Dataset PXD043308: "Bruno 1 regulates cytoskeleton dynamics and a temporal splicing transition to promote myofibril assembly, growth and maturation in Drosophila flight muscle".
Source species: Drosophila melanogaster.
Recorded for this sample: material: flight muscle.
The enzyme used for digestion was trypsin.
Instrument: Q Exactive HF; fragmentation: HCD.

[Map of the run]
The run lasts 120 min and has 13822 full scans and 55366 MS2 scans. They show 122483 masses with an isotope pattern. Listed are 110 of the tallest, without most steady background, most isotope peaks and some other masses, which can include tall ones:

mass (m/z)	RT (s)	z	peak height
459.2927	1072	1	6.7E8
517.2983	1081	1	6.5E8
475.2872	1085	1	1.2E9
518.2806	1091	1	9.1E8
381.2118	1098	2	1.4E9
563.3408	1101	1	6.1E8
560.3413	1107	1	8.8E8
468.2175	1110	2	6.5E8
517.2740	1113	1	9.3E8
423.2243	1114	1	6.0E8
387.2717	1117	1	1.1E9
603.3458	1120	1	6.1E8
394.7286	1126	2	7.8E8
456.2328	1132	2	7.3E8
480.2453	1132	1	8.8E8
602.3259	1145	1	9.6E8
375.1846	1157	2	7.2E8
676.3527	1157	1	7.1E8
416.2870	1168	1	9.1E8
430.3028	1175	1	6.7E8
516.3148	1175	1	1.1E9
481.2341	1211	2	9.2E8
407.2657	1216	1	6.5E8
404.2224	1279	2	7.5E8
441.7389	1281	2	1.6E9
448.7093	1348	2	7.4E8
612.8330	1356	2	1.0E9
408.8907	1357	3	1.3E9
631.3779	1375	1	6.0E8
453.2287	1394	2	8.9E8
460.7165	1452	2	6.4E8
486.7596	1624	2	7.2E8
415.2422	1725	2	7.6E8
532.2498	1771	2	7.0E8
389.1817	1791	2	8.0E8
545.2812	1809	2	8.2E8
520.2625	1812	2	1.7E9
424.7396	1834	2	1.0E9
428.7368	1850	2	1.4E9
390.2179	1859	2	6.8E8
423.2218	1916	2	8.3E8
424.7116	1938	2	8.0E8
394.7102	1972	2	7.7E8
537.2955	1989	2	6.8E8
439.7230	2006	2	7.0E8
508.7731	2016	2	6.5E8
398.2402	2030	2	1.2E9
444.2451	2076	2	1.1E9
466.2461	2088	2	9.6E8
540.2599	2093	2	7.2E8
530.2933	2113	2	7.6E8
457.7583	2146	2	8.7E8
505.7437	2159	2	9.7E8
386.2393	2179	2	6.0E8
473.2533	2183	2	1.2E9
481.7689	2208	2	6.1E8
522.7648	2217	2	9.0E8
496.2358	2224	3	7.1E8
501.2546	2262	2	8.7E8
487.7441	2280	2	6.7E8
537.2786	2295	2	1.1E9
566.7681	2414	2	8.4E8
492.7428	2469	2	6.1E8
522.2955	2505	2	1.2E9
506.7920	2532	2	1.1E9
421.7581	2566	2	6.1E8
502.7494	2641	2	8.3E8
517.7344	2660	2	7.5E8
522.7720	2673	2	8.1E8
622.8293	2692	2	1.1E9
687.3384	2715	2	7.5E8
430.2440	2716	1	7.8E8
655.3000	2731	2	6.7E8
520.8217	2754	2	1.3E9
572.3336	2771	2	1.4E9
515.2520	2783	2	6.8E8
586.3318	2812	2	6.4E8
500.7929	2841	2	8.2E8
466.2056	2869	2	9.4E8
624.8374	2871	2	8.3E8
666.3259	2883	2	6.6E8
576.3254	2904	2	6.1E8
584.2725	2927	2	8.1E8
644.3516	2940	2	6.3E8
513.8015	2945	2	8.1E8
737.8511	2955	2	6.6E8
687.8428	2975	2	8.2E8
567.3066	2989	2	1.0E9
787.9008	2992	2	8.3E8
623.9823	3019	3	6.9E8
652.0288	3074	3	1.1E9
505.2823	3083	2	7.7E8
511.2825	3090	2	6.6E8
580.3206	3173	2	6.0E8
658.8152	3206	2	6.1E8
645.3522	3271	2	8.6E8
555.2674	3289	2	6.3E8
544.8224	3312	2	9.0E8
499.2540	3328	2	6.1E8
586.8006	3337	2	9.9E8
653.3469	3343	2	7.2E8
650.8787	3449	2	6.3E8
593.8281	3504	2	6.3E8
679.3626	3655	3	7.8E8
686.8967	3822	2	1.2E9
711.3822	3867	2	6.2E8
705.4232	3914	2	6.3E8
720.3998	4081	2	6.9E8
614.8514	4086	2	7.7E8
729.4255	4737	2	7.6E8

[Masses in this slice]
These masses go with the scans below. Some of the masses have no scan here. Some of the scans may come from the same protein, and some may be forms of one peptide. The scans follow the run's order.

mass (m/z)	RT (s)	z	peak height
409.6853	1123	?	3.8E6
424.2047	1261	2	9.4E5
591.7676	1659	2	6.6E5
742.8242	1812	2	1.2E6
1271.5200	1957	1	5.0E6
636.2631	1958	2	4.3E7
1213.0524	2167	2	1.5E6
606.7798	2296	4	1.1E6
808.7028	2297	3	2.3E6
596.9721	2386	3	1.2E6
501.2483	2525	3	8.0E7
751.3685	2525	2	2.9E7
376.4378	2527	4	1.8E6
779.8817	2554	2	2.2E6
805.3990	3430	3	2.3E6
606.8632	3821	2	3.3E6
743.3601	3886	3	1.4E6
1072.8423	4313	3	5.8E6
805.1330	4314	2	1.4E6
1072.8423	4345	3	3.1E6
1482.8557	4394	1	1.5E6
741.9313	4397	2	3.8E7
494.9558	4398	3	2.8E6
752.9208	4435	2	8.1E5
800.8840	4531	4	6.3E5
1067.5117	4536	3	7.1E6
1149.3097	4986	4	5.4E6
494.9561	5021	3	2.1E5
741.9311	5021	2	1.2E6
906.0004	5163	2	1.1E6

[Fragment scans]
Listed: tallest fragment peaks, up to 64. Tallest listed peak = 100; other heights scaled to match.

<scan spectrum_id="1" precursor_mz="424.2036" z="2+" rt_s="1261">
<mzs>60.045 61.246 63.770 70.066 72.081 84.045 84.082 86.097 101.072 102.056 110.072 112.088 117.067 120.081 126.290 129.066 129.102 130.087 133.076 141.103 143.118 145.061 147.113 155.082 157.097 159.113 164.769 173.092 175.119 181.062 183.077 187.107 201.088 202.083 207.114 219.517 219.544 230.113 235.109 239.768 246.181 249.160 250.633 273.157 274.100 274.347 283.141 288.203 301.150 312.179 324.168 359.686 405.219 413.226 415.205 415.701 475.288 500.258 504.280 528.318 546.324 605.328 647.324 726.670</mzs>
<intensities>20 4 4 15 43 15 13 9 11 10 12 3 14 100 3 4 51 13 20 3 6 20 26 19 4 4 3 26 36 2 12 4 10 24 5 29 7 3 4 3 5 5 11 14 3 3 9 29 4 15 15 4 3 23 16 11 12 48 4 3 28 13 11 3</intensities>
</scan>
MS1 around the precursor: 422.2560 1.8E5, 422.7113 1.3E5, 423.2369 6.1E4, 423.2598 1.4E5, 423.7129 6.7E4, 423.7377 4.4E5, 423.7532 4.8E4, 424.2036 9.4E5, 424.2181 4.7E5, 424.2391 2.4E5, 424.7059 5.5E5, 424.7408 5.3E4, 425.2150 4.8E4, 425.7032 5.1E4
Suggested sequence: EAFSTHR (fairly high)
From: Reticulocalbin-3 (scf, Q9W0H8)
Fragment annotation: immonium F at 120.081; y4 at 500.258; y1 at 175.119; a2 at 173.092; y3 at 413.226; immonium S at 60.045; prec-H2O++ at 415.205; y5++ at 324.168; y2 at 312.179; immonium E-H2O at 84.045; b2-H2O at 183.077; immonium H at 110.072; y5 at 647.324; y4++ at 250.633; a1 at 102.056; b2 at 201.088; y6++ at 359.686; immonium R-NH3 at 112.088

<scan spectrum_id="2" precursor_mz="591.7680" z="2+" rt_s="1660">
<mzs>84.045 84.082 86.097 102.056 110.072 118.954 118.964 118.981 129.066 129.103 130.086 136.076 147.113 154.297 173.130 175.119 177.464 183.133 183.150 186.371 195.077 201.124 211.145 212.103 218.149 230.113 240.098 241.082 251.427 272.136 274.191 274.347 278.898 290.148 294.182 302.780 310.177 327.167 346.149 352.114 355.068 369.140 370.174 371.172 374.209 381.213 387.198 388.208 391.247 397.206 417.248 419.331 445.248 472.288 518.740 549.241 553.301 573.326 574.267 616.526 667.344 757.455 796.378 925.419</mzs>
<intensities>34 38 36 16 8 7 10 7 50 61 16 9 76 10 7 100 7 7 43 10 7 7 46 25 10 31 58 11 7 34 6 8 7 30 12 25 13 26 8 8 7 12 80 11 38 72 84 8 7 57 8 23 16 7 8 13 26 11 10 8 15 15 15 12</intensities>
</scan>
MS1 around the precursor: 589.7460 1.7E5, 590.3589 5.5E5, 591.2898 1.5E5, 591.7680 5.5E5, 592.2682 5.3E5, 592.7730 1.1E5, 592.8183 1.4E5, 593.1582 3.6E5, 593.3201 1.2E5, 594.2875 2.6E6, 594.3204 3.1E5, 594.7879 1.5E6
Suggested sequence: EQEENGVSYK (high)
From: Reticulocalbin-3 (scf, Q9W0H8)
Fragment annotation: y1 at 147.113; y1-H2O at 129.103; b2-H2O at 240.098; y3 at 397.206; immonium K-NH3 at 84.082; immonium E-H2O at 84.045; a2 at 230.113; y5 at 553.301; y1-NH3 at 130.086; a1 at 102.056; y6 at 667.344; y7 at 796.378; y2 at 310.177; b3-H2O at 369.140; y8 at 925.419; b2-NH3 at 241.082; immonium Y at 136.076; y9-NH3++ at 518.740

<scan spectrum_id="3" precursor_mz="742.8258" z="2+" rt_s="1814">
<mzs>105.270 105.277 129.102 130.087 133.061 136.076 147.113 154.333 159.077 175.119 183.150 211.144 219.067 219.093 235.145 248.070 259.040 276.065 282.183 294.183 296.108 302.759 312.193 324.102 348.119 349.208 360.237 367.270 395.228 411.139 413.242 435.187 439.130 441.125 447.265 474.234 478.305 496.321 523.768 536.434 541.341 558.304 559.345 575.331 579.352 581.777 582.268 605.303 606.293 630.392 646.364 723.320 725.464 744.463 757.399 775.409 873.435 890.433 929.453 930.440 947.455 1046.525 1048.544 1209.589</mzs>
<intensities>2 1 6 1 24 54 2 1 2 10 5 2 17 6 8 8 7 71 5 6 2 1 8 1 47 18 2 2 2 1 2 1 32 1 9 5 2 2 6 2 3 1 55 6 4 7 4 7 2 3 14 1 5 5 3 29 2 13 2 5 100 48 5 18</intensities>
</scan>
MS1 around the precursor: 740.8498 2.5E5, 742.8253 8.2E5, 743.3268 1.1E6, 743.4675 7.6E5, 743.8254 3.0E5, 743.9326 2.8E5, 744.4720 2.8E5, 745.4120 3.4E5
Suggested sequence: DC[Carbamidomethyl]YVGDEAQSK[Carbamidomethyl]R (fairly high)
From: Actin, larval muscle (Act79B, P02574)
Fragment annotation: y8 at 947.455; b2 at 276.065; immonium Y at 136.076; y9 at 1046.525; b3 at 439.130; y6 at 775.409; y10 at 1209.589; y5 at 646.364; y7 at 890.433; y1 at 175.119; y3 at 447.265; a2 at 248.070; y10++ at 605.303; y9++ at 523.768; y4 at 575.331; y8-NH3 at 930.440; y8++ at 474.234; y6-H2O at 757.399; y8-H2O at 929.453; internal C[Carbamidomethyl]Y-CO at 296.108; y2 at 360.237; y4-NH3 at 558.304; internal YVGD at 435.187; a3 at 411.139; internal C[Carbamidomethyl]Y at 324.102

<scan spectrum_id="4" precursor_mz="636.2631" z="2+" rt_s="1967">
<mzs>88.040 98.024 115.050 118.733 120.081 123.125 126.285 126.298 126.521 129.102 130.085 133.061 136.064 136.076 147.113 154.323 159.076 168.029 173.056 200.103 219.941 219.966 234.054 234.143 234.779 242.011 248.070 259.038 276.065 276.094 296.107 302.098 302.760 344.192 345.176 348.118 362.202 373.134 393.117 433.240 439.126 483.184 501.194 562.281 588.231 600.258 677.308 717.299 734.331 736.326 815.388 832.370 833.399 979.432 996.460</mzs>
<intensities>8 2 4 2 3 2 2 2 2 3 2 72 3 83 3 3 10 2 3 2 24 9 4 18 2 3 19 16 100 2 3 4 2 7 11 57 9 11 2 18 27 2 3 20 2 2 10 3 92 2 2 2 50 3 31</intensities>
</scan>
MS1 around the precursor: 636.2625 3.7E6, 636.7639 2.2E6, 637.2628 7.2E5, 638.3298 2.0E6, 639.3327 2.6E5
Relative to scan 3, the neutral mass is about 213.13 Da lighter. The peaks in common include that scan's b2 and b3. Moved by the same mass: scan 3's y2 to 147.113 (y1 here), y3 to 234.143 (y2 here), y4 to 362.202 (y3 here), y5 to 433.240 (y4 here), y6 to 562.281 (y5 here).
Suggested sequence: DC[Carbamidomethyl]YVGDEAQSK (high)
From: Actin, larval muscle (Act79B, P02574)
Fragment annotation: b2 at 276.065; y7 at 734.331; immonium Y at 136.076; y8 at 833.399; y9 at 996.460; b3 at 439.126; y5 at 562.281; a2 at 248.070; y4 at 433.240; y2 at 234.143; internal GDEA at 373.134; y3-NH3 at 345.176; y6 at 677.308; y3 at 362.202; a1 at 88.040; y3-H2O at 344.192; internal GDE at 302.098; y1 at 147.113; y1-H2O at 129.102; internal GD at 173.056; y9-NH3 at 979.432; y7-NH3 at 717.299; y1-NH3 at 130.085; y8-H2O at 815.388; internal AQ at 200.103

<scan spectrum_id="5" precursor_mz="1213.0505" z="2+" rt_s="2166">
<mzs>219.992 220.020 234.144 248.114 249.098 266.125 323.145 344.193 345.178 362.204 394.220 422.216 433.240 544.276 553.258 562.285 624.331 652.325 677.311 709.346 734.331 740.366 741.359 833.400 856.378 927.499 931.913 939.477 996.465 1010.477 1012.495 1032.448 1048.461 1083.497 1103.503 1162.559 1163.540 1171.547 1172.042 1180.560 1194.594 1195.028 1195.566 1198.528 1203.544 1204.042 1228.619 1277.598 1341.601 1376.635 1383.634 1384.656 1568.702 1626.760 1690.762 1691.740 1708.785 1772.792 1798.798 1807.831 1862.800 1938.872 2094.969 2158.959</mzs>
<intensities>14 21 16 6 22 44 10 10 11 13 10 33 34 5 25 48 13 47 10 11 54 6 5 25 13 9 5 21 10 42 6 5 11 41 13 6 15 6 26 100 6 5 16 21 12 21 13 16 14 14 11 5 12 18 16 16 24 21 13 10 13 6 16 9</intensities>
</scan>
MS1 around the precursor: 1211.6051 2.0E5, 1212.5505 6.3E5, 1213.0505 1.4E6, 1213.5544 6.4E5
Suggested sequence: HQGVMVGMGQKDC[Carbamidomethyl]YVGDEAQSK at M+1 (high)
From: Actin, larval muscle (Act79B, P02574)
Fragment annotation: y7 at 734.331; y5 at 562.285; b6 at 652.325; b2 at 266.125; y4 at 433.240; b4 at 422.216; y8 at 833.400; b5 at 553.258; b2-NH3 at 249.098; prec-H2O++ isotope at 1204.042; y2 at 234.144; b15 at 1690.762; y3 at 362.204; a6 at 624.331; b17 at 1862.800; prec-H2O++ at 1203.544; y3-NH3 at 345.178; b7 at 709.346; y9 at 996.465; y6 at 677.311; b3 at 323.145; a4 at 394.220; y3-H2O at 344.193; y20 at 2158.959; b2-H2O at 248.114; y5-H2O at 544.276

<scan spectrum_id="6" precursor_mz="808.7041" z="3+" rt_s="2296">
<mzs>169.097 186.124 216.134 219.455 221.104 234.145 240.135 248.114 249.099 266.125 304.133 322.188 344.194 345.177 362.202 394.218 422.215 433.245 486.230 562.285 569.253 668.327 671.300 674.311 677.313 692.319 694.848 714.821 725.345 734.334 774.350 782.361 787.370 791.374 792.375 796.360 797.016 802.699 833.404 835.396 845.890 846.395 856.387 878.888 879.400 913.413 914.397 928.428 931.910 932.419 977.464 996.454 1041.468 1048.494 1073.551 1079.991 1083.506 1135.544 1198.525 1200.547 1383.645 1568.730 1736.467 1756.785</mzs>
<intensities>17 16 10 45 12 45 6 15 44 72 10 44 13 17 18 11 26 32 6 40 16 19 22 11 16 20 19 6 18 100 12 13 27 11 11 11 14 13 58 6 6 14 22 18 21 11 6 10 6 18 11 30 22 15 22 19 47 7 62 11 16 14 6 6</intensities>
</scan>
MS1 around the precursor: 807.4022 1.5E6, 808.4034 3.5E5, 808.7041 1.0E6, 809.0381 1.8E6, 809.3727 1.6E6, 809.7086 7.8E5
Against scan 4, this peptide measures about 1152.58 Da heavier. Recurring here: scan 4's y2, y3, y4, y5, y6, y7, y8 and y9.
Suggested sequence: HQGVMVGMGQKDC[Carbamidomethyl]YVGDEAQSK (fairly high)
From: Actin, larval muscle (Act79B, P02574)
Fragment annotation: y7 at 734.334; b2 at 266.125; y8 at 833.404; y2 at 234.145; b2-NH3 at 249.099; y5 at 562.285; y4 at 433.245; y9 at 996.454; b4 at 422.215; b9-H2O at 879.400; b7-NH3 at 692.319; y20++ at 1079.991; y3 at 362.202; y3-NH3 at 345.177; y6 at 677.313; b2-H2O at 248.114; y3-H2O at 344.194; prec-H2O+++ at 802.699; b14++ at 796.360; a4 at 394.218; y2-H2O at 216.134; b11-H2O at 1135.544; b17++ at 931.910; b13++ at 714.821; b15++ at 845.890

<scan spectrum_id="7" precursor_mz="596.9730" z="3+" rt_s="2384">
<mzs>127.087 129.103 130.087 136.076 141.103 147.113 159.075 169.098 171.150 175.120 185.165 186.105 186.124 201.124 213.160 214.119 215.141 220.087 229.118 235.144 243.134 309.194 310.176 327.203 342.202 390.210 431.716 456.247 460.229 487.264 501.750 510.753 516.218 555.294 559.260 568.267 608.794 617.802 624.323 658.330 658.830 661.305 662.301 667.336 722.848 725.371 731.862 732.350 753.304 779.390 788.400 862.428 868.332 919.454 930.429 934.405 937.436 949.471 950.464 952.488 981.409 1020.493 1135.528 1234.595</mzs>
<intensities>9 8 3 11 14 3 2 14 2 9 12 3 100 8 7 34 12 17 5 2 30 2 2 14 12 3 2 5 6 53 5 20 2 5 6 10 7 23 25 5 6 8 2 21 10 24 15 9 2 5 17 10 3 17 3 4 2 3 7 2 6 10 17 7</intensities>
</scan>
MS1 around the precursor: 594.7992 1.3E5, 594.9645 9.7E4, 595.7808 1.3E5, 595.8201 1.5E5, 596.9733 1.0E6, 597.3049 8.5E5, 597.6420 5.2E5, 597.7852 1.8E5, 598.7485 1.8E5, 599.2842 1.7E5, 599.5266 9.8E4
Suggested sequence: NVLEVVDTGHTHPSGAR (high)
From: RE14195p (Dmel\CG6225, Q9VG44)
Fragment annotation: a2 at 186.124; y5 at 487.264; b2 at 214.119; internal LE at 243.134; y6 at 624.323; y7 at 725.371; y12++ at 617.802; y13++ at 667.336; y10++ at 510.753; y11 at 1135.528; y15++ at 788.400; y9 at 919.454; y14++ at 731.862; b3 at 327.203; internal VL-CO at 185.165; internal VLE at 342.202; internal LE-CO at 215.141; y8 at 862.428; y14-H2O++ at 722.848; y11++ at 568.267; y10 at 1020.493; y1 at 175.120; internal EV-CO at 201.124; y12-H2O++ at 608.794; internal VL at 213.160; y12 at 1234.595; y11-H2O++ at 559.260; y13-H2O++ isotope at 658.830; y9++ at 460.229; y15-H2O++ at 779.390; internal EV at 229.118; y10-H2O++ at 501.750; y13-H2O++ at 658.330; b4 at 456.247; y4 at 390.210; internal TG at 159.075; b3-NH3 at 310.176; b3-H2O at 309.194; y8++ at 431.716

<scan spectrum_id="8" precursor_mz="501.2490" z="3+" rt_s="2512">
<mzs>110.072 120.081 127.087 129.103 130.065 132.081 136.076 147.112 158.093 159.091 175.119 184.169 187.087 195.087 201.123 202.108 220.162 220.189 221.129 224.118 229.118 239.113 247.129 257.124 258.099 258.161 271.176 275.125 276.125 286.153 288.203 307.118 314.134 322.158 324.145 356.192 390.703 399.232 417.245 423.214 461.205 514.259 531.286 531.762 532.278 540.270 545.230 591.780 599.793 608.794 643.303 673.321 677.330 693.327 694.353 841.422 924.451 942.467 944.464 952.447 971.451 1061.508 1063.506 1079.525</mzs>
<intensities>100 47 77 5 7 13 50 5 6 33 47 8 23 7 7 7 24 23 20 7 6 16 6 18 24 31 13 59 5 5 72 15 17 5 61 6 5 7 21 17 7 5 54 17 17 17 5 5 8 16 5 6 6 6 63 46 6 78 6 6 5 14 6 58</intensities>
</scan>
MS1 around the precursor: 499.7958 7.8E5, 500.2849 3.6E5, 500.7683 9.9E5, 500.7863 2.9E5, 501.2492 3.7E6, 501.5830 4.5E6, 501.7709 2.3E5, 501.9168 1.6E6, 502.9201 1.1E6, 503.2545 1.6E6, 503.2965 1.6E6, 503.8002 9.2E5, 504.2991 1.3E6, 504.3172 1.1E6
Suggested sequence: VWHHTFYNELR (high)
From: Actin, larval muscle (Act79B, P02574)
Fragment annotation: immonium H at 110.072; y7 at 942.467; y2 at 288.203; y5 at 694.353; internal WH at 324.145; internal HH at 275.125; y8 at 1079.525; y4 at 531.286; immonium Y at 136.076; immonium F at 120.081; y1 at 175.119; y6 at 841.422; immonium W at 159.091; a2 at 258.161; y3 at 417.245; b3 at 423.214; y8++ at 540.270; y9++ at 608.794; internal HT at 239.113; y8-H2O at 1061.508; y2-NH3 at 271.176; y9-H2O++ at 599.793; internal WHH at 461.205; y3-H2O at 399.232; y1-NH3 at 158.093; y10-NH3++ at 693.327; internal HH-CO at 247.129; y5-NH3 at 677.330; y7-H2O at 924.451; y4-NH3 at 514.259; b5-H2O++ at 322.158; b5-H2O at 643.303; b7 at 971.451; b2 at 286.153

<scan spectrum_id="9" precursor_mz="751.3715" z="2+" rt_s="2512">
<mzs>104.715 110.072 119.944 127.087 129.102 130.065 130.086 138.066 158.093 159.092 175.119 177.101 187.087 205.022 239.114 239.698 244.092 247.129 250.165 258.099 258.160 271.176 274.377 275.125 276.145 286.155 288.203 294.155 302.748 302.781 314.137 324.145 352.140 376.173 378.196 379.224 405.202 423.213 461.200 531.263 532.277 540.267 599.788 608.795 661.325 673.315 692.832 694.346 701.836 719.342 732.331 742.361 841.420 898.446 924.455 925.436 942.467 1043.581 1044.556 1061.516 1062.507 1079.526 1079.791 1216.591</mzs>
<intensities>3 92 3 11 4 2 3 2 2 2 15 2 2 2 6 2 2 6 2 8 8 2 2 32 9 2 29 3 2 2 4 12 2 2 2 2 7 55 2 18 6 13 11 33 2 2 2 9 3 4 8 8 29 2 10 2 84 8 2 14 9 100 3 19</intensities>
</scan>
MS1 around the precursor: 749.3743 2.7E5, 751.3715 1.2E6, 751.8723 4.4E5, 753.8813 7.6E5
The same neutral mass as scan 8, at another charge and at about the same time. Shared peaks include scan 8's y1, y2, y5, y6, y7, y8, y8++ and y9++.
Suggested sequence: VWHHTFYNELR (high)
From: Actin, larval muscle (Act79B, P02574)
Fragment annotation: y8 at 1079.526; immonium H at 110.072; y7 at 942.467; b3 at 423.213; y9++ at 608.795; internal HH at 275.125; y2 at 288.203; y6 at 841.420; y9 at 1216.591; y8-H2O++ at 531.263; y1 at 175.119; y8-H2O at 1061.516; y8++ at 540.267; internal WH at 324.145; y9-H2O++ at 599.788; y7-H2O at 924.455; y5 at 694.346; y8-NH3 at 1062.507; a2 at 258.160; prec-H2O++ at 742.361; b3-H2O at 405.202; internal HT at 239.114; internal HH-CO at 247.129; y10++ at 701.836; y7-NH3 at 925.436; b2 at 286.155; immonium W at 159.092; y1-NH3 at 158.093; y10-H2O++ at 692.832; b5 at 661.325; internal NE at 244.092; y2-NH3 at 271.176; internal HHT at 376.173

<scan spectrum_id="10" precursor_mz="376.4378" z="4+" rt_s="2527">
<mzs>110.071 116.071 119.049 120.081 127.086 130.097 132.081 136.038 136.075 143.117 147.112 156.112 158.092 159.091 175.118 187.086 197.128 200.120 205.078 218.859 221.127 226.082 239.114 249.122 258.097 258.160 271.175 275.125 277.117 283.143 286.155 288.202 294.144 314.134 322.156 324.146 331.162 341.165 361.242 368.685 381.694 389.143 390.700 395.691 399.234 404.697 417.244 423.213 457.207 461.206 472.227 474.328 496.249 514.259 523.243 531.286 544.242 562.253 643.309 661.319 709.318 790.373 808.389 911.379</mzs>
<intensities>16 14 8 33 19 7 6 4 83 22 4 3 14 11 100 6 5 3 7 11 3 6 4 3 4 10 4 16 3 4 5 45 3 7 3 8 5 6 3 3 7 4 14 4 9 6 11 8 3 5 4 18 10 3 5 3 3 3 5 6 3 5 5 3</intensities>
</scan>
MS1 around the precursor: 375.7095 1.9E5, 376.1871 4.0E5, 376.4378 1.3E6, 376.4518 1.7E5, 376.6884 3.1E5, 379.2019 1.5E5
Suggested sequence: VWHHTFYNELR at M+1 (high)
From: Actin, larval muscle (Act79B, P02574)
Fragment annotation: y1 at 175.118; immonium Y at 136.075; y2 at 288.202; immonium F at 120.081; internal HH at 275.125; immonium H at 110.071; y1-NH3 at 158.092; y3 at 417.244; immonium W at 159.091; a2 at 258.160; y3-H2O at 399.234; b3 at 423.213; internal WH at 324.146; b5 at 661.319; b6++ at 404.697; internal WHH at 461.206; b2 at 286.155; b5-H2O at 643.309; b5++ at 331.162; internal HHTF at 523.243; b6-H2O at 790.373; b6 at 808.389; b6-H2O++ at 395.691; y2-NH3 at 271.175; internal HT at 239.114; y4-NH3 at 514.259; internal TF-CO at 221.127; b5-H2O++ at 322.156; internal TF at 249.122; y4 at 531.286; internal WHHT at 562.253; y3-H2O++ at 200.120

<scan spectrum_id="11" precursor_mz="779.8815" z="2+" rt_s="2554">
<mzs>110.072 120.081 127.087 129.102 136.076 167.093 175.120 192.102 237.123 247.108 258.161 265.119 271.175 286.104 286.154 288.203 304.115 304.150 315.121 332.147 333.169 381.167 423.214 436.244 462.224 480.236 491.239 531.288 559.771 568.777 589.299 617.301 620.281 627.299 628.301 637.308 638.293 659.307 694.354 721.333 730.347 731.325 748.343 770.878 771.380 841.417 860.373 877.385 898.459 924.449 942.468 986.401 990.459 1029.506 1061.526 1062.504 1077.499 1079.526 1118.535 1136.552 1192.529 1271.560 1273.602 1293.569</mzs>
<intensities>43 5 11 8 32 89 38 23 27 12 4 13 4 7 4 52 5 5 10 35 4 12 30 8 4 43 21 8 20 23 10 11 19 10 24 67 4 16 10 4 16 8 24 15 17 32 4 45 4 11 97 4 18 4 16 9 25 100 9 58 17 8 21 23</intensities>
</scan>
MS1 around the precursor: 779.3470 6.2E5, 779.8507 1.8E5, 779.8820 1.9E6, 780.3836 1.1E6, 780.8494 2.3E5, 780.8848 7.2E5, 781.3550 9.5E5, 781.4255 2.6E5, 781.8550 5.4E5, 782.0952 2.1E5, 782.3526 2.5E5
Against scan 9, this peptide measures about 57.02 Da heavier. Shared peaks include scan 9's b2, b3, y1, y2, y5, y6 and y7. Moved by the same mass, divided by the ion's charge: that scan's y8 to 1136.552, y8++ to 568.777, y9 to 1273.602, y9++ to 637.308, y10++ to 730.347.
Suggested sequence: VWHH[Carbamidomethyl]TFYNELR (low) or VWH[Carbamidomethyl]HTFYNELR (very low)
The fragments leave the site open.
From: Actin, larval muscle (Act79B, P02574), if the peptide is right
Fragment annotation (top candidate): y7 at 942.468; y9++ at 637.308; y8 at 1136.552; y2 at 288.203; immonium H at 110.072; y1 at 175.120; internal HH[Carbamidomethyl] at 332.147; y6 at 841.417; immonium Y at 136.076; b3 at 423.214; y9-H2O++ at 628.301; y8++ at 568.777; y9 at 1273.602; y8-H2O++ at 559.771; prec-H2O++ isotope at 771.380; y10++ at 730.347; prec-H2O++ at 770.878; y7-H2O at 924.449; b4 at 617.301; y5 at 694.354; a4 at 589.299; y8-H2O at 1118.535; y4 at 531.288; b9 at 1271.560; internal HH[Carbamidomethyl]-CO at 304.150; immonium F at 120.081; b2 at 286.154; a2 at 258.161; y2-NH3 at 271.175

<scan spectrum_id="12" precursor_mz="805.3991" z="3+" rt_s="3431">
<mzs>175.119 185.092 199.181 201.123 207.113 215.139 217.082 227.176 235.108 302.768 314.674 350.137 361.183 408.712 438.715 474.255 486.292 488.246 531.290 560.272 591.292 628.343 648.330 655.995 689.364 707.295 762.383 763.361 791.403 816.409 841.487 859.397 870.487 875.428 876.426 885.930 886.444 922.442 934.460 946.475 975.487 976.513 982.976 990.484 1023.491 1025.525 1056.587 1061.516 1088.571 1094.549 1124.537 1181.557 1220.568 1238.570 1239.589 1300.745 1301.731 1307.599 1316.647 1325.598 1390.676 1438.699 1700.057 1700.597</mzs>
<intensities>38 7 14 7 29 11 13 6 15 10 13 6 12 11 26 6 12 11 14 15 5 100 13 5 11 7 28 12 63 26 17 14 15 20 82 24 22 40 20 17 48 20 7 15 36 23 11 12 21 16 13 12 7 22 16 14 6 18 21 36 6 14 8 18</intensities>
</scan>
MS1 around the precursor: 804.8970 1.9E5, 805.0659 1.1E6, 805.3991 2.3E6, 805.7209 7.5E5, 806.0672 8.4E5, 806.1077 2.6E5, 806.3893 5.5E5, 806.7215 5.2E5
Suggested sequence: K[Carboxymethyl]DLYANNVLSGGTTMYPGIADR (medium)
From: Actin, larval muscle (Act79B, P02574), if the peptide is right
Fragment annotation: y6 at 628.343; y7 at 791.403; y8 at 922.442; y1 at 175.119; y9 at 1023.491; y13 at 1325.598; y12 at 1238.570; y13-H2O at 1307.599; b4-H2O at 560.272; y14 at 1438.699; y5 at 531.290; b7-H2O at 859.397; y10 at 1124.537; y6++ at 314.674; b6 at 763.361; y3 at 361.183; y11 at 1181.557; y12-H2O at 1220.568; y11++ at 591.292

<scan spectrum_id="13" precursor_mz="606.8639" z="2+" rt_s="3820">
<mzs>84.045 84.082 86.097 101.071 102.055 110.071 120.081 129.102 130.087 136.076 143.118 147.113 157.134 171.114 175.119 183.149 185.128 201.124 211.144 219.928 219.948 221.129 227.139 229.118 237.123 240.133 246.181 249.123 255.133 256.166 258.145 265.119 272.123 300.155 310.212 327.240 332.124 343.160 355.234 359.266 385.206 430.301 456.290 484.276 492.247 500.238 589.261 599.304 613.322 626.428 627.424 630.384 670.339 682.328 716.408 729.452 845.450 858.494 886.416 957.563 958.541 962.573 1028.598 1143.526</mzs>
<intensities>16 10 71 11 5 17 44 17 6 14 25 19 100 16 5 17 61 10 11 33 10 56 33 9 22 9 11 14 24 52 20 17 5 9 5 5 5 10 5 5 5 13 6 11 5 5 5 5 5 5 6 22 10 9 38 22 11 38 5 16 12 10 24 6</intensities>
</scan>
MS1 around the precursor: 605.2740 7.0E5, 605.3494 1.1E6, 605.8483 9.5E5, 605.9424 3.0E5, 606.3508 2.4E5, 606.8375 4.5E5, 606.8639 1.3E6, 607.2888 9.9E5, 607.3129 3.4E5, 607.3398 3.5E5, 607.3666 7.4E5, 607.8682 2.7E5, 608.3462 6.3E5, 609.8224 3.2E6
Suggested sequence: AIAVEVAEALVK (high)
From: ATP synthase F(1) complex subunit delta, mitochondrial (ATPsyndelta, Q9W2X6)
Fragment annotation: a2 at 157.134; immonium L/I at 86.097; b2 at 185.128; b3 at 256.166; y8 at 858.494; internal AV-CO at 143.118; y10 at 1028.598; y7 at 729.452; y6 at 630.384; y1 at 147.113; y1-H2O at 129.102; internal AV at 171.114; immonium E-H2O at 84.045; y9 at 957.563; y4 at 430.301; y2 at 246.181; b5 at 484.276; immonium K-NH3 at 84.082; internal VE-CO at 201.124; internal AVE at 300.155; internal VE at 229.118; y1-NH3 at 130.087; y3 at 359.266; immonium E at 102.055; a4 at 327.240; internal AEA at 272.123; internal AEAL at 385.206; b4 at 355.234

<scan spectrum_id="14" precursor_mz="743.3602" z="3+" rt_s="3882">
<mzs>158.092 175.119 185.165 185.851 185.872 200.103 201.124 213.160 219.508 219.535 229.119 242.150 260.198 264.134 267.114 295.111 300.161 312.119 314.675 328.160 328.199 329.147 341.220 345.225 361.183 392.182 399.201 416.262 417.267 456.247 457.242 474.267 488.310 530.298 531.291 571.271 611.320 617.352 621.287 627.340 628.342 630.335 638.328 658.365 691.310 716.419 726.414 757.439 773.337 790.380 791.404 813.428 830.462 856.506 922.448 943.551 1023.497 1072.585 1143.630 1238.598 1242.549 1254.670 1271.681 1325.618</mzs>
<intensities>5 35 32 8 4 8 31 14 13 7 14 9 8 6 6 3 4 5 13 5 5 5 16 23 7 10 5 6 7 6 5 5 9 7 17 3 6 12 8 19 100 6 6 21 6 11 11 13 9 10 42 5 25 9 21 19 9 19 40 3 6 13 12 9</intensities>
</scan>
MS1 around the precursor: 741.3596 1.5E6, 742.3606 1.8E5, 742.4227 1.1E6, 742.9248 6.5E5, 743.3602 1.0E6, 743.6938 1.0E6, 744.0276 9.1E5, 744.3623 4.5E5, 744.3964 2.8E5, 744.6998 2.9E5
Suggested sequence: DLYANNVLSGGTTMYPGIADR (high)
From: Actin, larval muscle (Act79B, P02574)
Fragment annotation: y6 at 628.342; y7 at 791.404; y1 at 175.119; internal VL-CO at 185.165; a2 at 201.124; y8 at 922.448; y5 at 531.291; internal VL at 213.160; b2 at 229.119; y6++ at 314.675; b7 at 790.380; b3 at 392.182; internal GIA at 242.150; y9 at 1023.497; y13 at 1325.618; y3 at 361.183; b6 at 691.310; y6-NH3 at 611.320; internal ANNV at 399.201; internal NNV at 328.160; y1-NH3 at 158.092; y4-NH3 at 457.242; y4 at 474.267; y12 at 1238.598; internal MY at 295.111
Likely also present: QYPVVDHAYDAIVVGAGGAGLR/3 at m/z 743.39, with y3 at 345.225; y4 at 416.262; y8 at 658.365; y10 at 856.506

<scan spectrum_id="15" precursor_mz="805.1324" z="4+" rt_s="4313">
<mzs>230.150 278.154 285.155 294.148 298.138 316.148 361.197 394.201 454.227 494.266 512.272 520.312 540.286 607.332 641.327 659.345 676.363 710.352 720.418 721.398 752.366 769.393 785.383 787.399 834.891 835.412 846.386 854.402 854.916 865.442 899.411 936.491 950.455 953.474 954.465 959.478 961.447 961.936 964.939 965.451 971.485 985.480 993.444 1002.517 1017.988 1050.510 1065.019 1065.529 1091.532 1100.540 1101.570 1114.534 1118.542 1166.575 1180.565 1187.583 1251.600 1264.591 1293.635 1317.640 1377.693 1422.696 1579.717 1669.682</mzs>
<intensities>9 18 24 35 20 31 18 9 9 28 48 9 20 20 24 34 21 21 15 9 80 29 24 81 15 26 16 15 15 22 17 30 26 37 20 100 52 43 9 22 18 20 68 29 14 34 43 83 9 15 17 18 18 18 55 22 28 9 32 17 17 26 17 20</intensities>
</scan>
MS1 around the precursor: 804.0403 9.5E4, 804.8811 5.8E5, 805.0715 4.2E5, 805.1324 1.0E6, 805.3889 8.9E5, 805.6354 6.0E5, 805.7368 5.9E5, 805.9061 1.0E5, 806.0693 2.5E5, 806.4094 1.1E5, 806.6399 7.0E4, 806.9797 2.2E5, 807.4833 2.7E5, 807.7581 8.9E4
Suggested sequence: TPEALFQPSFLGMESC[Carbamidomethyl]GIHETVYQSIM[Oxidation]K at M+1 (fairly high)
From: Actin, larval muscle (Act79B, P02574)
Fragment annotation: b7 at 787.399; y17++ at 993.444; y17-CH4SO++ at 961.447; b5 at 512.272; b9-H2O at 953.474; y2 at 294.148; b6 at 659.345; b7-H2O at 769.393; y10 at 1251.600; y4 at 494.266; y6 at 785.383; b6-H2O at 641.327; internal PEA at 298.138; b9-NH3 at 954.465; y9 at 1114.534; b9 at 971.485; b10 at 1118.542; y15++ at 899.411; y14++ at 834.891; b10-H2O at 1100.540; y16++ at 964.939; y2-CH4SO at 230.150

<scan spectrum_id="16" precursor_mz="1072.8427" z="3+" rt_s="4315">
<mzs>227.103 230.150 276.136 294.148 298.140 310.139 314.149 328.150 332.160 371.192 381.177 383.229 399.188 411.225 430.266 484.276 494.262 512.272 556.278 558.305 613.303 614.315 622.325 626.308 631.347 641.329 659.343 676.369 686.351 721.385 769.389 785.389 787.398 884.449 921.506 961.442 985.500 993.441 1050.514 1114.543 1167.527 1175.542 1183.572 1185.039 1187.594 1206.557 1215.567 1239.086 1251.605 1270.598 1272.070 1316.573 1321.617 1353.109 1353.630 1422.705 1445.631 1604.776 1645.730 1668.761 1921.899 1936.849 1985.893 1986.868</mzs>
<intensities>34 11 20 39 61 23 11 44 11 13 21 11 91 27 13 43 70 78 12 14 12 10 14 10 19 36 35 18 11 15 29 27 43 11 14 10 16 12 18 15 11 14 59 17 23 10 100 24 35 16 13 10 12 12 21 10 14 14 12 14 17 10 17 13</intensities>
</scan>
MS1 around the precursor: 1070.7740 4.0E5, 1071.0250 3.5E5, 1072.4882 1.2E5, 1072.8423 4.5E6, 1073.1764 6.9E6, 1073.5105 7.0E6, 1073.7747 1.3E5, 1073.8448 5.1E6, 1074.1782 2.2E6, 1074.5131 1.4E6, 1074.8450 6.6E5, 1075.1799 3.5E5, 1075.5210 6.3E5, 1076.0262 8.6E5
Suggested sequence: TPEALFQPSFLGMESC[Carbamidomethyl]GIHETVYQSIM[Oxidation]K (high)
From: Actin, larval muscle (Act79B, P02574)
Fragment annotation: y21++ at 1215.567; b4 at 399.188; b5 at 512.272; y4 at 494.262; internal PEA at 298.140; b3 at 328.150; b7 at 787.398; a5 at 484.276; y2 at 294.148; b6-H2O at 641.329; b6 at 659.343; y10 at 1251.605; internal PE at 227.103; b7-H2O at 769.389; y6 at 785.389; internal PEAL at 411.225; b3-H2O at 310.139; b24-NH3++ at 1353.630; b4-H2O at 381.177; y2-H2O at 276.136; a6 at 631.347; y17 at 1985.893; y22-H2O++ at 1270.598; y8 at 985.500; y6-CH4SO at 721.385; y9 at 1114.543; y5 at 622.325; y14 at 1668.761; y14-CH4SO at 1604.776; y8-CH4SO at 921.506; a4 at 371.192; y4-CH4SO at 430.266; y23++ at 1353.109; y17++ at 993.441; b8 at 884.449; internal PEALFQ at 686.351; internal PSF at 332.160; y2-CH4SO at 230.150; internal PSF-H2O at 314.149; y10++ at 626.308; y17-CH4SO++ at 961.442; y21-H2O++ at 1206.557

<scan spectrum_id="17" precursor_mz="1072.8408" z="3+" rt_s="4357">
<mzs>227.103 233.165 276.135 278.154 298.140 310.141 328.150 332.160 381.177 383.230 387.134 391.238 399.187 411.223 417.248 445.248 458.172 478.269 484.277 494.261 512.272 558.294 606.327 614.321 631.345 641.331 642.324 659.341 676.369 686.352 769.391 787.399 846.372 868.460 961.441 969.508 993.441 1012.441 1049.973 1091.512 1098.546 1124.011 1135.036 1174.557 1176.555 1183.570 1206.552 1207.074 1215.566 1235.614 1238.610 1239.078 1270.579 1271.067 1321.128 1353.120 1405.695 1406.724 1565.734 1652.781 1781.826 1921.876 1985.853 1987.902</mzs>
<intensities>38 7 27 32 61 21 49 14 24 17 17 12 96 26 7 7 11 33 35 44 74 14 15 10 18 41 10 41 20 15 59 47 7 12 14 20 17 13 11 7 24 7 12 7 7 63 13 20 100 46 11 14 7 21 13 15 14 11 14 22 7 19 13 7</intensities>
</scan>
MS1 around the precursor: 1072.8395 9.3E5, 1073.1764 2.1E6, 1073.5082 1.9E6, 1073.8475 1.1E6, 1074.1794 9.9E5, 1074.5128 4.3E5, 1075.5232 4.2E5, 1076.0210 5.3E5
The same precursor as scan 16. A modification may sit on another residue here, which would move the fragments between the two sites. Shared peaks include that scan's b4, b5, b6, b7, y17, y17++, y21++ and y23++.
Suggested sequence: TPEALFQPSFLGM[Oxidation]ESC[Carbamidomethyl]GIHETVYQSIMK (high)
From: Actin, larval muscle (Act79B, P02574)
Fragment annotation: y21++ at 1215.566; b4 at 399.187; b5 at 512.272; internal PEA at 298.140; y6 at 769.391; b3 at 328.150; b7 at 787.399; y10 at 1235.614; b5-H2O at 494.261; b6-H2O at 641.331; b6 at 659.341; internal PE at 227.103; a5 at 484.277; y4 at 478.269; y2 at 278.154; internal FQ at 276.135; internal PEAL at 411.223; y9 at 1098.546; b4-H2O at 381.177; y14 at 1652.781; b3-H2O at 310.141; y22-NH3++ at 1271.067; y8 at 969.508; y17-CH4SO at 1921.876; a6 at 631.345; y17++ at 993.441; y5 at 606.327; y23++ at 1353.120; internal PEALFQ at 686.352; y17-CH4SO++ at 961.441; internal PEALF at 558.294; internal PSF at 332.160; y13 at 1565.734; y17 at 1985.853; y21-H2O++ at 1206.552; y23-CH4SO++ at 1321.128; y7 at 868.460; y3 at 391.238; y18++ at 1049.973; y15 at 1781.826; internal PSFL at 445.248; y22-H2O++ at 1270.579

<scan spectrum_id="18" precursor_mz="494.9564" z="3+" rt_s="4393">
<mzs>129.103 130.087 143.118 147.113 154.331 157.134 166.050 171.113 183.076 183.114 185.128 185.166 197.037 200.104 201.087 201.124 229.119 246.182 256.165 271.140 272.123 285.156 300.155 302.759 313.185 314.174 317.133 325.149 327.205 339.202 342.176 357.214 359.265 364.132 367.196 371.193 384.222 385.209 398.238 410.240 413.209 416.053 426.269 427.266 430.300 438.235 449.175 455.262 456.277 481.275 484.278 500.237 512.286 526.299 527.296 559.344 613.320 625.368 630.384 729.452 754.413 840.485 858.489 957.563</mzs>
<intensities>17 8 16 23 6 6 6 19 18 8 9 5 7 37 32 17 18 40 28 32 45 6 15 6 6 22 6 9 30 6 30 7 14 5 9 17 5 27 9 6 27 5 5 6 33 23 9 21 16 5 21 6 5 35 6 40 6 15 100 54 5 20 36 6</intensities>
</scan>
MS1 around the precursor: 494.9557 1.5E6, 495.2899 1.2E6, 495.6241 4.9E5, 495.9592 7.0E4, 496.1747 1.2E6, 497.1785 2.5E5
Relative to scan 13, the neutral mass is about 270.13 Da heavier. Shared peaks include scan 13's y1, y2, y3, y4, y6, y7, y8 and y9. Moved by the same mass: scan 13's b2 to 455.262 (b5 here), b3 to 526.299 (b6 here), b4 to 625.368 (b7 here), b5 to 754.413 (b8 here).
Suggested sequence: AQAAIAVEVAEALVK (high)
From: ATP synthase F(1) complex subunit delta, mitochondrial (ATPsyndelta, Q9W2X6)
Fragment annotation: y6 at 630.384; y7 at 729.452; internal AEA at 272.123; y2 at 246.182; y5 at 559.344; b2 at 200.104; y8 at 858.489; b6 at 526.299; y4 at 430.300; internal AE at 201.087; b3 at 271.140; b4 at 342.176; internal AAIA at 327.205; internal AAI at 256.165; internal AEAL at 385.209; y1 at 147.113; b5-NH3 at 438.235; internal EAL at 314.174; b5 at 455.262; y8-H2O at 840.485; internal AV at 171.113; b2-NH3 at 183.076; internal VE at 229.119; internal VAEA at 371.193; y1-H2O at 129.103; internal VE-CO at 201.124; internal AV-CO at 143.118; internal AVE at 300.155; b7 at 625.368; y3 at 359.265; internal AI at 185.128; b4-NH3 at 325.149; y1-NH3 at 130.087; y9 at 957.563; a5 at 427.266; internal AI-CO at 157.134; b8 at 754.413; internal QAAI at 384.222

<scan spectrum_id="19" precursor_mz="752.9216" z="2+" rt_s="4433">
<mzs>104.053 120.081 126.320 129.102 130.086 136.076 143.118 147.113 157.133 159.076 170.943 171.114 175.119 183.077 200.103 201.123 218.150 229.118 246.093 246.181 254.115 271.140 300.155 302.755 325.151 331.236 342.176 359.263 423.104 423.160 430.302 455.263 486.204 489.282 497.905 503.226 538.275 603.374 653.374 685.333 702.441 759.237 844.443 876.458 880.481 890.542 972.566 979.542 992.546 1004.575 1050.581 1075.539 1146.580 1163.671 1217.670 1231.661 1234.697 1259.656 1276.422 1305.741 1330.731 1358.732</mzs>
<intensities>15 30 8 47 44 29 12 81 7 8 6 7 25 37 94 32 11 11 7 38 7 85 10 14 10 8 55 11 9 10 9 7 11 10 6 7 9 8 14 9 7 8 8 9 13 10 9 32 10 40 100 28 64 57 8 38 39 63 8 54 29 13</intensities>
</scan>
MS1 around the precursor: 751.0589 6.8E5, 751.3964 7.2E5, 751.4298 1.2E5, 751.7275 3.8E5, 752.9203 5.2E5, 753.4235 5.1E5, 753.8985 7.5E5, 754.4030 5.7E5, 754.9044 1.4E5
Compared with scan 18, the neutral mass is about 21.98 Da heavier. The peaks in common include that scan's b2, b3, b4, b5, y1, y2, y3 and y4. Moved by the same mass: scan 18's y8 to 880.481, y9 to 979.542.
Suggested sequence: AQAAIAVEVAEALVK plus a sodium ion in place of a proton (+21.982 Da), site not determined (fairly high)
From: ATP synthase F(1) complex subunit delta, mitochondrial (ATPsyndelta, Q9W2X6)
Fragment annotation: y10 at 1050.581; b2 at 200.103; b3 at 271.140; y1 at 147.113; b12 at 1146.580; b13 at 1259.656; y11 at 1163.671; b4 at 342.176; y13 at 1305.741; y1-H2O at 129.102; y1-NH3 at 130.086; y12 at 1234.697; a13 at 1231.661; y2 at 246.181; b2-NH3 at 183.077; y9 at 979.542; a14 at 1330.731; b11 at 1075.539; y13++ at 653.374; y8 at 880.481; b14 at 1358.732; internal AV-CO at 143.118; y3 at 359.263; b4-NH3 at 325.151; internal VAE at 300.155; y4 at 430.302; y12-NH3 at 1217.670; b5 at 455.263; internal AV at 171.114; b3-NH3 at 254.115

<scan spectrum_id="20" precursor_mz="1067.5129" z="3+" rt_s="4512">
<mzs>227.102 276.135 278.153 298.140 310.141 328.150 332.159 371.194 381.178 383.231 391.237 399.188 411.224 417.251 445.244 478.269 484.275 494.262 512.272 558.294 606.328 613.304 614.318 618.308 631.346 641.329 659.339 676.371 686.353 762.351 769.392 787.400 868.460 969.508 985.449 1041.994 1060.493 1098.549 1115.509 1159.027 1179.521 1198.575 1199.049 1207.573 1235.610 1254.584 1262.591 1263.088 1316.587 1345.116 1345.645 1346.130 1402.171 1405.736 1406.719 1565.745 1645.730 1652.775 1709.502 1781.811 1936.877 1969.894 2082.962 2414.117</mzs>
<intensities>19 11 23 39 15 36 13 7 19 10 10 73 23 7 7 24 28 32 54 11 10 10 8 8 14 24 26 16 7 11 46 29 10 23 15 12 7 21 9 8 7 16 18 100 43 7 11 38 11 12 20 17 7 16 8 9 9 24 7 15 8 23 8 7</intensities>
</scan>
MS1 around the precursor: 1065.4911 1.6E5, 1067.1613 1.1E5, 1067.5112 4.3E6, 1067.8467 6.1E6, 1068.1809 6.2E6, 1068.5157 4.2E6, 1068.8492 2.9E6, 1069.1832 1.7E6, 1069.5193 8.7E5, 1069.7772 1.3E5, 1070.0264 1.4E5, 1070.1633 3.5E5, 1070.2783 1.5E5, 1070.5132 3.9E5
Against scan 17, the neutral mass is about 15.98 Da lighter. Recurring here: that scan's y6, y7, y8, y9, y10, y13, y14 and y15. Shifted by that mass, divided by the ion's charge: that scan's y17 to 1969.894, y17++ to 985.449, y18++ to 1041.994, y21++ to 1207.573, y23++ to 1345.116.
Suggested sequence: TPEALFQPSFLGMESC[Carbamidomethyl]GIHETVYQSIMK (high)
From: Actin, larval muscle (Act79B, P02574)
Fragment annotation: y21++ at 1207.573; b4 at 399.188; b5 at 512.272; y6 at 769.392; y10 at 1235.610; internal PEA at 298.140; y22-NH3++ at 1263.088; b3 at 328.150; b5-H2O at 494.262; b7 at 787.400; a5 at 484.275; b6 at 659.339; y4 at 478.269; y14 at 1652.775; b6-H2O at 641.329; y8 at 969.508; internal PEAL at 411.224; y17 at 1969.894; y2 at 278.153; y9 at 1098.549; internal PE at 227.102; b4-H2O at 381.178; y21-NH3++ at 1199.049; y15 at 1781.811; y17++ at 985.449; b3-H2O at 310.141; a6 at 631.346; internal PSF at 332.159; y18++ at 1041.994; y23++ at 1345.116; internal FQ at 276.135; y22-H2O++ at 1262.591; internal PEALF at 558.294; y5 at 606.328; y7 at 868.460; y3 at 391.237; y13 at 1565.745; y18 at 2082.962; y10++ at 618.308; y20++ at 1159.027; y21 at 2414.117; internal PSFL at 445.244; internal PEALFQ at 686.353; a4 at 371.194

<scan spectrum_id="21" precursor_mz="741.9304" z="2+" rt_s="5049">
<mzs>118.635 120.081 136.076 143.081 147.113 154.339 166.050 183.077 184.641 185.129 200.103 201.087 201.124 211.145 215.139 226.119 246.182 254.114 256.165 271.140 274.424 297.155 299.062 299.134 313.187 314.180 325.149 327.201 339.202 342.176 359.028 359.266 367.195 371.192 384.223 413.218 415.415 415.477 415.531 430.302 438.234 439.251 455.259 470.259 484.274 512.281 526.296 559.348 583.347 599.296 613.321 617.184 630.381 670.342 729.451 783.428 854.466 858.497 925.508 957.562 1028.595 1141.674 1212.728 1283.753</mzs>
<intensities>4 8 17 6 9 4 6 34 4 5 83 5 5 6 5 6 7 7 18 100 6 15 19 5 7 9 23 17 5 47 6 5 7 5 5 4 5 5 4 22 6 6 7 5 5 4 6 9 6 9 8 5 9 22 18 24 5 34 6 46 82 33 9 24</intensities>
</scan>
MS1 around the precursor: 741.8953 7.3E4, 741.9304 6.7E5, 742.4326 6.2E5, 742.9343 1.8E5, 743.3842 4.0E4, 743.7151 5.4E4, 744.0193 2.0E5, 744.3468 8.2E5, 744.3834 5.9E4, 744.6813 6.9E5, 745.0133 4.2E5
The same neutral mass as scan 18, in a different charge state, but 11 min later. Recurring here: scan 18's y2, y3, y4, y5, y6, y7, y8 and y9.
Suggested sequence: AQAAIAVEVAEALVK (high)
From: ATP synthase F(1) complex subunit delta, mitochondrial (ATPsyndelta, Q9W2X6)
Fragment annotation: b3 at 271.140; b2 at 200.103; y10 at 1028.595; b4 at 342.176; y9 at 957.562; y8 at 858.497; b2-NH3 at 183.077; y11 at 1141.674; y13 at 1283.753; b4-NH3 at 325.149; y4 at 430.302; y7 at 729.451; internal AAI at 256.165; internal AAIA at 327.201; a4 at 314.180; y5 at 559.348; y1 at 147.113; y12 at 1212.728; y6 at 630.381; y2 at 246.182; b5 at 455.259; b3-NH3 at 254.114; b6 at 526.296; b5-NH3 at 438.234; internal AA at 143.081; internal QAAI at 384.223; internal AE at 201.087; y3 at 359.266; internal AI at 185.129; internal VAEA at 371.192

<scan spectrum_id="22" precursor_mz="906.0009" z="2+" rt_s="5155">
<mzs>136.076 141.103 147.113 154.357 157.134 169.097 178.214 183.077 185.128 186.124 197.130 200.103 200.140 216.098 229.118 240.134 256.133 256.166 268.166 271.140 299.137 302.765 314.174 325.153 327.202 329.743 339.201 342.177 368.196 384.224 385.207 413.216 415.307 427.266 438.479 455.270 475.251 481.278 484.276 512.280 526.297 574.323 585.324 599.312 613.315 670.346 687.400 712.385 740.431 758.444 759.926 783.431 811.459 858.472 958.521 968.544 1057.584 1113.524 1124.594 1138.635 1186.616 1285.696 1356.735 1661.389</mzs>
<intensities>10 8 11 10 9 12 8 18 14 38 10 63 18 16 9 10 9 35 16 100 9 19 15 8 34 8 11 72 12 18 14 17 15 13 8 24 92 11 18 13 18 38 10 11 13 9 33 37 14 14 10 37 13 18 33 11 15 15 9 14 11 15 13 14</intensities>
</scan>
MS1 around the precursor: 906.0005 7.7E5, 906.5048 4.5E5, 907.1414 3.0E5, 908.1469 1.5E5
Relative to scan 18, this peptide measures about 328.14 Da heavier. Recurring here: that scan's b2, b3, b4 and b6. Moved by the same mass: scan 18's y1 to 475.251 (y4 here), y2 to 574.323 (y5 here), y3 to 687.400 (y6 here), y4 to 758.444 (y7 here), y6 to 958.521 (y9 here).
Suggested sequence: AQAAIAVEVAEALVK[Carbamidomethyl]AAE (medium)
From: ATP synthase F(1) complex subunit delta, mitochondrial (ATPsyndelta, Q9W2X6), if the peptide is right
Fragment annotation: b3 at 271.140; y4 at 475.251; b4 at 342.177; b2 at 200.103; y5 at 574.323; internal AAI at 256.166; internal AAIA at 327.202; y9 at 958.521; y6 at 687.400; b6 at 526.297; b2-NH3 at 183.077; internal QAAI at 384.224; y12 at 1285.696; internal EAL at 314.174; y10 at 1057.584; internal AEAL at 385.207; y7-H2O at 740.431; internal AI at 185.128; y7 at 758.444; y13 at 1356.735; internal VK[Carbamidomethyl]AA at 427.266; y11 at 1186.616; internal VE at 229.118; b12 at 1124.594; internal AI-CO at 157.134; b4-NH3 at 325.153

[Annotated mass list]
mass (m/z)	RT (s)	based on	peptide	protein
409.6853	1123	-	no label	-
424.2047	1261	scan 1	EAFSTHR	scf
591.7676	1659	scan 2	EQEENGVSYK	scf
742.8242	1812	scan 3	DC[Carbamidomethyl]YVGDEAQSK[Carbamidomethyl]R	Act79B
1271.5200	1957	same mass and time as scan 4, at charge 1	DC[Carbamidomethyl]YVGDEAQSK	Act79B
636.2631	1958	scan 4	DC[Carbamidomethyl]YVGDEAQSK	Act79B
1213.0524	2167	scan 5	HQGVMVGMGQKDC[Carbamidomethyl]YVGDEAQSK at M+1	Act79B
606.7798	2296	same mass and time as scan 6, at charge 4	HQGVMVGMGQKDC[Carbamidomethyl]YVGDEAQSK	Act79B
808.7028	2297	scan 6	HQGVMVGMGQKDC[Carbamidomethyl]YVGDEAQSK	Act79B
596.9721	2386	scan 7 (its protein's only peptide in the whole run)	NVLEVVDTGHTHPSGAR	RE14195p (Q9VG44) (rests on one peptide)
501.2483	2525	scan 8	VWHHTFYNELR	Act79B
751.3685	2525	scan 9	VWHHTFYNELR	Act79B
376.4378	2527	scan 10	VWHHTFYNELR at M+1	Act79B
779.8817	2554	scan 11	VWHH[Carbamidomethyl]TFYNELR (uncertain)	Act79B, if the peptide is right
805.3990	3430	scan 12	K[Carboxymethyl]DLYANNVLSGGTTMYPGIADR (uncertain)	Act79B, if the peptide is right
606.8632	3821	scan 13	AIAVEVAEALVK	ATPsyndelta
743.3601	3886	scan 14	DLYANNVLSGGTTMYPGIADR	Act79B
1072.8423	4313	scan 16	TPEALFQPSFLGMESC[Carbamidomethyl]GIHETVYQSIM[Oxidation]K	Act79B
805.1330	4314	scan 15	TPEALFQPSFLGMESC[Carbamidomethyl]GIHETVYQSIM[Oxidation]K at M+1	Act79B
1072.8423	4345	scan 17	TPEALFQPSFLGM[Oxidation]ESC[Carbamidomethyl]GIHETVYQSIMK	Act79B
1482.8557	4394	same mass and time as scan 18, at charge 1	AQAAIAVEVAEALVK	ATPsyndelta
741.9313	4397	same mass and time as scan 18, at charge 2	AQAAIAVEVAEALVK	ATPsyndelta
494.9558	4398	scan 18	AQAAIAVEVAEALVK	ATPsyndelta
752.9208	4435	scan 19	AQAAIAVEVAEALVK plus a sodium ion in place of a proton (+21.982 Da), site not determined	ATPsyndelta
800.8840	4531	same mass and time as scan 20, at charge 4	TPEALFQPSFLGMESC[Carbamidomethyl]GIHETVYQSIMK	Act79B
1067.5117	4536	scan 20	TPEALFQPSFLGMESC[Carbamidomethyl]GIHETVYQSIMK	Act79B
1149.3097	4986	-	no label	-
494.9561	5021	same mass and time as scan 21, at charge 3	AQAAIAVEVAEALVK	ATPsyndelta
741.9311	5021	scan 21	AQAAIAVEVAEALVK	ATPsyndelta
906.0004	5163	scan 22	AQAAIAVEVAEALVK[Carbamidomethyl]AAE (uncertain)	ATPsyndelta, if the peptide is right

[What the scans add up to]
- Scans 1 and 2: 2 peptides of Reticulocalbin-3 (scf, Q9W0H8). These scans cover residues 154-163 and 249-255 of its 329 residues.
- Scans 3, 4, 5, 6, 8, 9, 10, 14, 15, 16, 17 and 20: 6 peptides of Actin, larval muscle (Act79B, P02574). These scans cover residues 41-63, 86-96, 258-285 and 293-313 of its 376 residues. Scans 11 and 12 may belong here too.
- Scans 13, 18, 19 and 21: 2 peptides of ATP synthase F(1) complex subunit delta, mitochondrial (ATPsyndelta, Q9W2X6). These scans cover residues 140-154 of its 157 residues. Scan 22 may belong here too.